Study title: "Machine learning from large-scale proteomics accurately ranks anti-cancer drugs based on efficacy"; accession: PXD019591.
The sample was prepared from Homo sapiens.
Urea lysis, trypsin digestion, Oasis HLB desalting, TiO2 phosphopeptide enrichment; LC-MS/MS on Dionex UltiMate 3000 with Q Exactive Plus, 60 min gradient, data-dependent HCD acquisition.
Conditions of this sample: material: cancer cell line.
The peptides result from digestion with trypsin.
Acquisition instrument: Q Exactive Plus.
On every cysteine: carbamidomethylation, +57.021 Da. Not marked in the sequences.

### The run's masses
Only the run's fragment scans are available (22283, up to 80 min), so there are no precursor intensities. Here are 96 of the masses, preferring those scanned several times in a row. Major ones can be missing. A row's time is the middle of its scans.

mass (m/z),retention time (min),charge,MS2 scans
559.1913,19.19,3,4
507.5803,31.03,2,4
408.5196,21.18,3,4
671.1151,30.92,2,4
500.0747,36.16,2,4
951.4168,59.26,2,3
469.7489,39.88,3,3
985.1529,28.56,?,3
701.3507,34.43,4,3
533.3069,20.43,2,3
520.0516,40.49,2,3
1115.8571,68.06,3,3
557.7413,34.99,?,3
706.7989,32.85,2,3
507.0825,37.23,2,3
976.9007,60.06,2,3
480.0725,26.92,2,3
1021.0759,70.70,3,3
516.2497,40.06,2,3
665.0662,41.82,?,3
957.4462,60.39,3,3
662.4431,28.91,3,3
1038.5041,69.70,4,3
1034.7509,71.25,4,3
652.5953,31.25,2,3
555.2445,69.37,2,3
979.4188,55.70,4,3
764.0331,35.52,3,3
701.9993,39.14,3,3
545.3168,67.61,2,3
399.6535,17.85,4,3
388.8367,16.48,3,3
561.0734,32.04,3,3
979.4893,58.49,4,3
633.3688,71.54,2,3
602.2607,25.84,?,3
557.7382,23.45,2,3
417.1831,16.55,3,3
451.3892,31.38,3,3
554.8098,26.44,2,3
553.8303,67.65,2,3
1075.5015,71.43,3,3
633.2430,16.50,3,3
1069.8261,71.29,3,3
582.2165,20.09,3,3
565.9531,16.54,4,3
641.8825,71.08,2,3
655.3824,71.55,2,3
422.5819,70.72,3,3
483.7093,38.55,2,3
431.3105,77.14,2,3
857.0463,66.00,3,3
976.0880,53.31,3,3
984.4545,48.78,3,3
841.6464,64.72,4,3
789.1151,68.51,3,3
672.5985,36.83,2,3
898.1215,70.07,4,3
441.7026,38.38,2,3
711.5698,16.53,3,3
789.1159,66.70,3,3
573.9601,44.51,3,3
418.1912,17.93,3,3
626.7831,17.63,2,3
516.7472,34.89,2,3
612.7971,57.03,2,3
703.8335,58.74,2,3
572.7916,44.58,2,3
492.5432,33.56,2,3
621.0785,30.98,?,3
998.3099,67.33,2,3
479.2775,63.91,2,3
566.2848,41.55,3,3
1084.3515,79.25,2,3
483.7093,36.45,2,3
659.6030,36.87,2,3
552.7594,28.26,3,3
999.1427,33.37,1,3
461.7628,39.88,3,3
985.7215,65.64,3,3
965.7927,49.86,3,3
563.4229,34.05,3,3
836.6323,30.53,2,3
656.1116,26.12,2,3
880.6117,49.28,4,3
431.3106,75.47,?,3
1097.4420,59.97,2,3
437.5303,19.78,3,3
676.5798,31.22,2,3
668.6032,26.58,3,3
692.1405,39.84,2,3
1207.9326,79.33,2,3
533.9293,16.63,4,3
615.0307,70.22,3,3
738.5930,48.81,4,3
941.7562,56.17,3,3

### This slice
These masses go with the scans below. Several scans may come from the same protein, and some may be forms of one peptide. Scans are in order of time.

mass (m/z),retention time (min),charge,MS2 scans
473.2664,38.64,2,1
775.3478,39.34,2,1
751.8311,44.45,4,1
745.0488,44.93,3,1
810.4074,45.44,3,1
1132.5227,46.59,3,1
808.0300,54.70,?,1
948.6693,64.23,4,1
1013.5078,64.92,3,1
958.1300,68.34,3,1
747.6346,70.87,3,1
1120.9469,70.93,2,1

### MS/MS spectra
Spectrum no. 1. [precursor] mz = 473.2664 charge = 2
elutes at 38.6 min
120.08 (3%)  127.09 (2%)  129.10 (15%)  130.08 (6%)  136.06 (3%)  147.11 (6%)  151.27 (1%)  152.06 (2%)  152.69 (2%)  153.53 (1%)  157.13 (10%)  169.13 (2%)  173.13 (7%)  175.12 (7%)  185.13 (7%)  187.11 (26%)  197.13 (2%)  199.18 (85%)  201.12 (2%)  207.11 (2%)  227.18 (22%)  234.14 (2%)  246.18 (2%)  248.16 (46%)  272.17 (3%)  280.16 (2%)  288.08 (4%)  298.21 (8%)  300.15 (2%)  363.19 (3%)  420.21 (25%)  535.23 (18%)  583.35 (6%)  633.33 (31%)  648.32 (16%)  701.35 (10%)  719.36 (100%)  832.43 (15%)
Suggested sequence: IIALDGDTK, probability 0.99
Protein: Transketolase (TKT, P29401)
Annotation: 719.36 = y7, 199.18 = a2, 248.16 = y2, 420.21 = y4, 227.18 = b2, 535.23 = y5, 648.32 = y6, 129.10 = y1-H2O, 832.43 = y8, 701.35 = y7-H2O, 157.13 = IA-CO internal, 298.21 = b3, 185.13 = IA internal, 583.35 = b6, 147.11 = y1, 130.08 = y1-NH3, 288.08 = DGD internal, 363.19 = y3, 300.15 = ALD internal

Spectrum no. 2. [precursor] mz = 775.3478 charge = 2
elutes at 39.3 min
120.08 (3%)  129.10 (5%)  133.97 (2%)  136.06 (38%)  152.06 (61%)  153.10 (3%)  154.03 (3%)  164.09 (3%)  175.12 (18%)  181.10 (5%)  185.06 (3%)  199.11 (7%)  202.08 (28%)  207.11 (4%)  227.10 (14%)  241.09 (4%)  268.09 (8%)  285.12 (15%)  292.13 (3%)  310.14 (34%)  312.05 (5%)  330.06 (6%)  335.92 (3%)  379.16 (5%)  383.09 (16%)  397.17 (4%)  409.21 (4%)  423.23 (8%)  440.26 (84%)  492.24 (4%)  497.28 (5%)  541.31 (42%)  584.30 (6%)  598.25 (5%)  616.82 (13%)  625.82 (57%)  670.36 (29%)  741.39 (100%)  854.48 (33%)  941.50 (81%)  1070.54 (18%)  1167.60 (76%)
Suggested sequence: SNT[Phospho]PESIAETPPAR, probability 0.99
Protein: Insulin receptor substrate 2 (IRS2, Q9Y4H2)
Annotation: 741.39 = y7, 440.26 = y4, 941.50 = y9, 1167.60 = y11, 625.82 = y12-H3PO4++, 541.31 = y5, 854.48 = y8, 670.36 = y6, 202.08 = b2, 175.12 = y1, 1070.54 = y10, 383.09 = b3, 285.12 = b3-H3PO4, 227.10 = PE internal, 423.23 = y4-NH3, 199.11 = TP internal, 584.30 = y11++, 598.25 = b6-H3PO4, 181.10 = TP-H2O internal, 185.06 = b2-NH3

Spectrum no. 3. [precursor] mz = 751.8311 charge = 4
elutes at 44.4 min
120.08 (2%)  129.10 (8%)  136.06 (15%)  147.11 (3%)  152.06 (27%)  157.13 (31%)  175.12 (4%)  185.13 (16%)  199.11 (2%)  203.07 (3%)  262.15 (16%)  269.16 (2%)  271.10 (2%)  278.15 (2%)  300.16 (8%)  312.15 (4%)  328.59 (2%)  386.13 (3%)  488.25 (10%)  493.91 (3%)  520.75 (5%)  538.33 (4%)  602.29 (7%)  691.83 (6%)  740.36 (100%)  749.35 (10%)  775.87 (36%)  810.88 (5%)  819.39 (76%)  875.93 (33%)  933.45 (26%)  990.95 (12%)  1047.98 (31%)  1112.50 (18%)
Suggested sequence: ALDS[Phospho]NSLENDDLSAPGREPGHFNPESR, probability 0.60; or ALDSNS[Phospho]LENDDLSAPGREPGHFNPESR, probability 0.40
Protein: Leucine-rich repeat flightless-interacting protein 1 (LRRFIP1, Q32MZ4)
Annotation under the best match: 740.36 = y13++, 819.39 = y15++, 775.87 = y14++, 875.93 = y16++, 1047.98 = y19++, 157.13 = a2, 933.45 = y17++, 1112.50 = y20++, 185.13 = b2, 262.15 = y2, 990.95 = y18++, 749.35 = y6, 488.25 = y4, 300.16 = b3, 602.29 = y5, 691.83 = y12++, 520.75 = y9++, 810.88 = y15-NH3++, 175.12 = y1, 493.91 = y13+++, 120.08 = immonium F

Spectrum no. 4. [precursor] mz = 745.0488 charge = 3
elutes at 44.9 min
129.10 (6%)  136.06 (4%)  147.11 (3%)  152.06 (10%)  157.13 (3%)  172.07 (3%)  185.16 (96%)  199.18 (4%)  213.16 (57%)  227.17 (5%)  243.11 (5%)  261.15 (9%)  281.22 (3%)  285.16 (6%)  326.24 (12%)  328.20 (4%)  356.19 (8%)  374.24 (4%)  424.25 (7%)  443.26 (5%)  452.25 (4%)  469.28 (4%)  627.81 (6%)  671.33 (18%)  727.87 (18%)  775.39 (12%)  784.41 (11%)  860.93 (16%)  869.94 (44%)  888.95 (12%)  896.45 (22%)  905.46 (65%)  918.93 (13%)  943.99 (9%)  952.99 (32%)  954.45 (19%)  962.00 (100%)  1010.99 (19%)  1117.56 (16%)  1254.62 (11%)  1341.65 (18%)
Suggested sequence: VILAGNLLSHSTQSRDS[Phospho]INK, probability 0.60; or VILAGNLLSHSTQS[Phospho]RDSINK, probability 0.15; or VILAGNLLSHS[Phospho]TQSRDSINK, probability 0.10; or VILAGNLLSHST[Phospho]QSRDSINK, probability 0.10
Protein: DNA polymerase delta subunit 2 (POLD2, P49005)
Annotation under the best match: 962.00 = y18-H3PO4++, 185.16 = a2, 905.46 = y17-H3PO4++, 213.16 = b2, 869.94 = y16-H3PO4++, 954.45 = y17++, 1010.99 = y18++, 671.33 = y12-H3PO4++, 727.87 = y13-H3PO4++, 1341.65 = y12-H3PO4, 1117.56 = y10-H3PO4, 918.93 = y16++, 326.24 = b3, 784.41 = y14-H3PO4++, 1254.62 = y11-H3PO4, 261.15 = y2, 356.19 = LAGN internal, 285.16 = GNL internal, 627.81 = y11-H3PO4++, 129.10 = y1-H2O, 243.11 = AGN internal, 443.26 = y4-H3PO4, 227.17 = IL internal, 374.24 = y3, 199.18 = IL-CO internal, 147.11 = y1, 172.07 = GN internal

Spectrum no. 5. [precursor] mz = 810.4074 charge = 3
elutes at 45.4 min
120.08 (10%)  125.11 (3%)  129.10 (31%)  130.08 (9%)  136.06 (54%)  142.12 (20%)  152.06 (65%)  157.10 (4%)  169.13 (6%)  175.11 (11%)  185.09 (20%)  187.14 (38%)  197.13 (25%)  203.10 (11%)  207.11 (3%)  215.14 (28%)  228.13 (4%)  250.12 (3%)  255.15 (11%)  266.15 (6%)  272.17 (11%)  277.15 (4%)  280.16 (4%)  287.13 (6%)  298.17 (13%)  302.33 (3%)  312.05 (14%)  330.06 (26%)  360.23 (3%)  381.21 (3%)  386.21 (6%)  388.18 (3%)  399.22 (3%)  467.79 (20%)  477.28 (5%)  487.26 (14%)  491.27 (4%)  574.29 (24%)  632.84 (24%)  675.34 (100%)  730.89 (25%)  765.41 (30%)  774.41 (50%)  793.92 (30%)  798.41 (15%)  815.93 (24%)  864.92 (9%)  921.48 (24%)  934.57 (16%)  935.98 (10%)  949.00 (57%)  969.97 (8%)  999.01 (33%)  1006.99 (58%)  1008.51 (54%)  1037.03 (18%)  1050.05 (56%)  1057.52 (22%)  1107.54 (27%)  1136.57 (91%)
Suggested sequence: LTTTGQVTS[Phospho]PVKGASFVTSTNPR, probability 0.98
Protein: DNA ligase 3 (LIG3, P49916)
Annotation: 675.34 = y6, 1136.57 = y11, 1006.99 = y19++, 1008.51 = y9, 774.41 = y7, 187.14 = a2, 765.41 = y15-H3PO4++, 215.14 = b2, 730.89 = y14++, 197.13 = b2-H2O, 632.84 = y12++, 921.48 = y8, 574.29 = y5, 815.93 = y16-H3PO4++, 1057.52 = y20++, 185.09 = TT-H2O internal, 487.26 = y4, 298.17 = b3-H2O, 272.17 = y2, 203.10 = TT internal, 255.15 = y2-NH3, 120.08 = immonium F, 864.92 = y16++, 969.97 = y18-NH3++, 287.13 = TGQ internal, 386.21 = y3, 228.13 = QV internal, 399.22 = b4-H2O, 388.18 = TTGQ internal

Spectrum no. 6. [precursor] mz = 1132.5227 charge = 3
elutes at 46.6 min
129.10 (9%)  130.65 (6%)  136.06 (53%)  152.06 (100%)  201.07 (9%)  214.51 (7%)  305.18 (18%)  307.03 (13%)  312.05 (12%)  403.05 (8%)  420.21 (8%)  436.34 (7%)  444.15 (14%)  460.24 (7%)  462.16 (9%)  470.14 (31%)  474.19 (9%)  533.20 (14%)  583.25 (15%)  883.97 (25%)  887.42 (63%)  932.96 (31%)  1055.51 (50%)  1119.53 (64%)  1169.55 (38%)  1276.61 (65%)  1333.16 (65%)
Suggested sequence: MGGTDAVITNVSGSVSSAGRPASAS[Phospho]PAPNANADGTK, probability 0.30; or MGGTDAVITNVSGSVSSAGRPAS[Phospho]ASPAPNANADGTK, probability 0.05; or MGGTDAVITNVSGSVS[Phospho]SAGRPASASPAPNANADGTK, probability 0.05; or none of these, probability 0.60
Protein: BCL-6 corepressor (BCOR, Q6W2J9), if the peptide is right
Annotation under the best match: 887.42 = y9, 1055.51 = y11, 305.18 = y3, 583.25 = PNANAD internal, 533.20 = b6, 444.15 = b5-H2O, 462.16 = b5, 129.10 = y1-H2O, 420.21 = y4

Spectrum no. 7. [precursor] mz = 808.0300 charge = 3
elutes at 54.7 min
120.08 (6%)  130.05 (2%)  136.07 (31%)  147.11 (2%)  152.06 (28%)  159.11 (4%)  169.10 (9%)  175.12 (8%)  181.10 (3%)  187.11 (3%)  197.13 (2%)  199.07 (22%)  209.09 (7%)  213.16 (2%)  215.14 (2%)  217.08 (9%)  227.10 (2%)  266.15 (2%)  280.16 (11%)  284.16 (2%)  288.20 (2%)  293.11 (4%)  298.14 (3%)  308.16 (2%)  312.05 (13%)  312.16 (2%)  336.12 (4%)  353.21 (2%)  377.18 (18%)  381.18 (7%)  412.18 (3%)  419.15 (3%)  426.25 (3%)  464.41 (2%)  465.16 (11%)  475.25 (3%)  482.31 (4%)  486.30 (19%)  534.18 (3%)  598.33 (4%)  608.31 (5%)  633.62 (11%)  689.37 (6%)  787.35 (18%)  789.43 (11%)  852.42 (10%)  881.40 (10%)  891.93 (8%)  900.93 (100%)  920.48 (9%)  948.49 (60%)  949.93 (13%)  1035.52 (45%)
Suggested sequence: [Gln->pyro-Glu]-QPVSEPPADQVASDMPHS[Phospho]PTLR, probability 0.90
Protein: BCL-6 corepressor (BCOR, Q6W2J9)
Annotation: 900.93 = y17-H3PO4++, 199.07 = SE-H2O internal, 486.30 = y4, 377.18 = b4-H2O, 949.93 = y17++, 789.43 = y7-H3PO4, 280.16 = a3, 852.42 = y16-H3PO4++, 920.48 = y8-H3PO4, 169.10 = PA internal, 217.08 = SE internal, 175.12 = y1, 381.18 = PPAD internal, 209.09 = b2, 608.31 = PPADQV internal, 159.11 = VS-CO internal, 187.11 = VS internal, 181.10 = a2, 412.18 = PADQ internal, 215.14 = TL internal, 266.15 = PPA internal, 308.16 = b3, 197.13 = PV internal, 284.16 = PVS internal, 288.20 = y2

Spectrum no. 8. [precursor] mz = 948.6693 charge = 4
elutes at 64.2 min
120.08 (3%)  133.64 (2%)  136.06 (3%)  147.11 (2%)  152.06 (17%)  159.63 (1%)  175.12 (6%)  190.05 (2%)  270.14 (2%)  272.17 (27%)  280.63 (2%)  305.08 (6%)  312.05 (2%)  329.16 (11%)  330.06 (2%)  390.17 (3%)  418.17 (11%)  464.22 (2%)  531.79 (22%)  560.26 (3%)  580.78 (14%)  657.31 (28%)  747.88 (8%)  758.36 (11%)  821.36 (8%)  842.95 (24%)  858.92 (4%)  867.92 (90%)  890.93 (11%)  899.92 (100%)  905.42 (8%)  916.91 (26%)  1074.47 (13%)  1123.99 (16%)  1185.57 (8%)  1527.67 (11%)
Suggested sequence: MSFSSNLNHYGMTHVAS[Phospho]VSDVLLDNSFTPPCQR, probability 0.10; or MS[Phospho]FSSNLNHYGMTHVASVSDVLLDNSFTPPCQR, probability 0.10; or MSFS[Phospho]SNLNHYGMTHVASVSDVLLDNSFTPPCQR, probability 0.10; or MSFSS[Phospho]NLNHYGMTHVASVSDVLLDNSFTPPCQR, probability 0.10; or none of these, probability 0.60
Protein: Acetyl-CoA carboxylase 1 (ACACA, Q13085), if the peptide is right
Annotation under the best match: 657.31 = y5, 1123.99 = b21-H3PO4++, 1074.47 = b20-H3PO4++, 329.16 = y5++, 758.36 = y6, 905.42 = y7, 175.12 = y1, 560.26 = y4, 120.08 = immonium F, 280.63 = y4++

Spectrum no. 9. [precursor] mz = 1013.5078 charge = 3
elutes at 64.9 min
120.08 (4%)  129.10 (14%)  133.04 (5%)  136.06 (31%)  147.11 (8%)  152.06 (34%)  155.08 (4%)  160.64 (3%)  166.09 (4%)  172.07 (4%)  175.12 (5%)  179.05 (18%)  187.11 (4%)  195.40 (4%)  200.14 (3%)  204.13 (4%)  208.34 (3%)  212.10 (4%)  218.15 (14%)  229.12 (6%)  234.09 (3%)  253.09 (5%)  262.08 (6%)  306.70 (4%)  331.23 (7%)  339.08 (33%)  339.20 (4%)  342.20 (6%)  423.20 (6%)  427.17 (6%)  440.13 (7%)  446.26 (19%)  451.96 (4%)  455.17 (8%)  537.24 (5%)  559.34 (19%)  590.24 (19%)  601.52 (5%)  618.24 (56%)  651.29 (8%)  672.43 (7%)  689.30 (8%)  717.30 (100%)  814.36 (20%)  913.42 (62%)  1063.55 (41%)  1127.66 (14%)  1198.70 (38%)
Suggested sequence: MADHYVPVPGGPNNNNYANVELILDIAK, probability 0.90
Protein: Acetyl-CoA carboxylase 1 (ACACA, Q13085)
Annotation: 717.30 = b6, 913.42 = b8, 618.24 = b5, 1063.55 = y20++, 1198.70 = y11, 814.36 = b7, 590.24 = a5, 559.34 = y5, 446.26 = y4, 218.15 = y2, 129.10 = y1-H2O, 1127.66 = y10, 147.11 = y1, 689.30 = a6, 455.17 = b4, 331.23 = y3, 672.43 = y6, 427.17 = a4, 229.12 = VE internal, 423.20 = PGGPN internal, 342.20 = VEL internal, 537.24 = PGGPNN internal, 253.09 = DH internal, 155.08 = PG internal, 212.10 = PN internal, 200.14 = y2-H2O

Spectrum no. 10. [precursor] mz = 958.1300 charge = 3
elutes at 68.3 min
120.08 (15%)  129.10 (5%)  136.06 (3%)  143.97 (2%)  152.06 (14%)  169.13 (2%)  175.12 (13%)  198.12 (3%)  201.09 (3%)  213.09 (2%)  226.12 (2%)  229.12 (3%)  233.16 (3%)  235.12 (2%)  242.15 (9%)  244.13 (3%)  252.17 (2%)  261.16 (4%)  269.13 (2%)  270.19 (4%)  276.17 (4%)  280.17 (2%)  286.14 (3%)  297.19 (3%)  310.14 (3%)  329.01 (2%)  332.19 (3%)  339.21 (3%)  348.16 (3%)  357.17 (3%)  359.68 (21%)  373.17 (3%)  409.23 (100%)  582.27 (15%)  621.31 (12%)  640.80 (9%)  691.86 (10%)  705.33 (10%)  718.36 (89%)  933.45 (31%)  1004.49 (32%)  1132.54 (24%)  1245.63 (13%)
Suggested sequence: RLS[Phospho]LMEQVSGVEAFLQASQPPDPHR, probability 0.65; or RLSLMEQVS[Phospho]GVEAFLQASQPPDPHR, probability 0.35
Protein: Insulin receptor substrate 2 (IRS2, Q9Y4H2)
Annotation under the best match: 409.23 = y3, 718.36 = y6, 1004.49 = y9, 933.45 = y8, 1132.54 = y10, 359.68 = y6++, 120.08 = immonium F, 582.27 = b10-H2O++, 175.12 = y1, 1245.63 = y11, 621.31 = y5, 705.33 = b12++, 691.86 = b13-H3PO4++, 242.15 = LQ internal, 640.80 = b11++, 270.19 = b2, 261.16 = FL internal, 198.12 = QP-CO internal, 310.14 = PPD internal, 357.17 = EQV internal, 233.16 = FL-CO internal, 373.17 = SGVE internal, 229.12 = VE internal, 244.13 = VSG internal, 201.09 = EA internal, 339.21 = b3-H3PO4, 286.14 = GVE internal, 348.16 = EAF internal, 235.12 = PH internal, 226.12 = QP internal, 213.09 = PD internal

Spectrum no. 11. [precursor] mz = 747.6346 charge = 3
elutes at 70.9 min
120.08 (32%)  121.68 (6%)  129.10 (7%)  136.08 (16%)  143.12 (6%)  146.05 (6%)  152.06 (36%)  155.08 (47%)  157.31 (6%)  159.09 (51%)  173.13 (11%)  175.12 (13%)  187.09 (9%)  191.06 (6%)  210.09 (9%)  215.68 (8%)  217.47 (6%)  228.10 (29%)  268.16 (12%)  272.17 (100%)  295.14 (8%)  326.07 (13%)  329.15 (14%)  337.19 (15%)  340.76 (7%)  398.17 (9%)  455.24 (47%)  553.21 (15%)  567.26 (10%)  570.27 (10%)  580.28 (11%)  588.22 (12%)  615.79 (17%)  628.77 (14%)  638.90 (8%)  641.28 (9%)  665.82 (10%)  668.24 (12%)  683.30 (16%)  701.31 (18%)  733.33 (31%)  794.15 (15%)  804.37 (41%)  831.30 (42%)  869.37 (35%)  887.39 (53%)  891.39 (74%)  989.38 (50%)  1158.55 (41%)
Suggested sequence: S[Phospho]SATSGDIWPGLSAYDNS[Phospho]PR, probability 0.55; or SS[Phospho]ATSGDIWPGLSAYDNS[Phospho]PR, probability 0.35
Protein: Bcl-2-associated transcription factor 1 (BCLAF1, Q9NYF8)
Annotation under the best match: 272.17 = y2, 891.39 = y8-H3PO4, 887.39 = b9-H3PO4, 159.09 = immonium W, 989.38 = y8, 155.08 = PG internal, 455.24 = y4-H3PO4, 831.30 = y6, 804.37 = y7-H3PO4, 1158.55 = y11-H3PO4, 733.33 = y6-H3PO4, 228.10 = b3-H3PO4, 701.31 = b8-H3PO4, 136.08 = immonium Y, 553.21 = y4, 329.15 = b4-H3PO4, 628.77 = y11++, 175.12 = y1, 326.07 = b3, 268.16 = PGL internal, 588.22 = b7-H3PO4, 668.24 = y5, 570.27 = y5-H3PO4

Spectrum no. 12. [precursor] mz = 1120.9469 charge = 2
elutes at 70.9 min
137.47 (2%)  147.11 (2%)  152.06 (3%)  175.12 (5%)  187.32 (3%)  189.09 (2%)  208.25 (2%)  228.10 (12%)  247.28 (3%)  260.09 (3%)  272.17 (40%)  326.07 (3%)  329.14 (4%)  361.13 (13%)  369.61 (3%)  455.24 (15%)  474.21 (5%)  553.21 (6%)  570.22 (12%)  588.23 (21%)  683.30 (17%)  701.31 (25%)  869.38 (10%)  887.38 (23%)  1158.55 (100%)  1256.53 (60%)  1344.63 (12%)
Suggested sequence: S[Phospho]SATSGDIWPGLSAYDNS[Phospho]PR, probability 0.45; or SS[Phospho]ATSGDIWPGLSAYDNS[Phospho]PR, probability 0.35; or none of these, probability 0.20
Protein: Bcl-2-associated transcription factor 1 (BCLAF1, Q9NYF8), if the peptide is right
Annotation under the best match: 1158.55 = y11-H3PO4, 1256.53 = y11, 272.17 = y2, 701.31 = b8-H3PO4, 887.38 = b9-H3PO4, 588.23 = b7-H3PO4, 455.24 = y4-H3PO4, 361.13 = TSGD internal, 1344.63 = y12-H3PO4, 228.10 = b3-H3PO4, 553.21 = y4, 175.12 = y1, 329.14 = b4-H3PO4, 260.09 = SGD internal, 326.07 = b3, 189.09 = TS internal

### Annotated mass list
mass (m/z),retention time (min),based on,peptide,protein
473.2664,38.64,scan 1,IIALDGDTK,TKT
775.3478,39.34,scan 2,SNT[Phospho]PESIAETPPAR,IRS2
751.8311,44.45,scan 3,ALDS[Phospho]NSLENDDLSAPGREPGHFNPESR (site uncertain),LRRFIP1
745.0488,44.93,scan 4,VILAGNLLSHSTQSRDS[Phospho]INK (site uncertain),POLD2
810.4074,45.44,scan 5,LTTTGQVTS[Phospho]PVKGASFVTSTNPR,LIG3
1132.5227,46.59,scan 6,MGGTDAVITNVSGSVSSAGRPASAS[Phospho]PAPNANADGTK (only a guess),"BCOR, if the peptide is right"
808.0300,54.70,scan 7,[Gln->pyro-Glu]-QPVSEPPADQVASDMPHS[Phospho]PTLR,BCOR
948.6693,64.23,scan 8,MSFSSNLNHYGMTHVAS[Phospho]VSDVLLDNSFTPPCQR (only a guess),"ACACA, if the peptide is right"
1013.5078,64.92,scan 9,MADHYVPVPGGPNNNNYANVELILDIAK,ACACA
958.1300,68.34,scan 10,RLS[Phospho]LMEQVSGVEAFLQASQPPDPHR (site uncertain),IRS2
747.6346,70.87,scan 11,S[Phospho]SATSGDIWPGLSAYDNS[Phospho]PR (site uncertain),BCLAF1
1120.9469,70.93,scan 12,S[Phospho]SATSGDIWPGLSAYDNS[Phospho]PR (only a guess),"BCLAF1, if the peptide is right"

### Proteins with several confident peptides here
- Scans 2 and 10: 2 peptides of Insulin receptor substrate 2 (IRS2, Q9Y4H2). These scans cover residues 518-531 and 1107-1131 of its 1338 residues.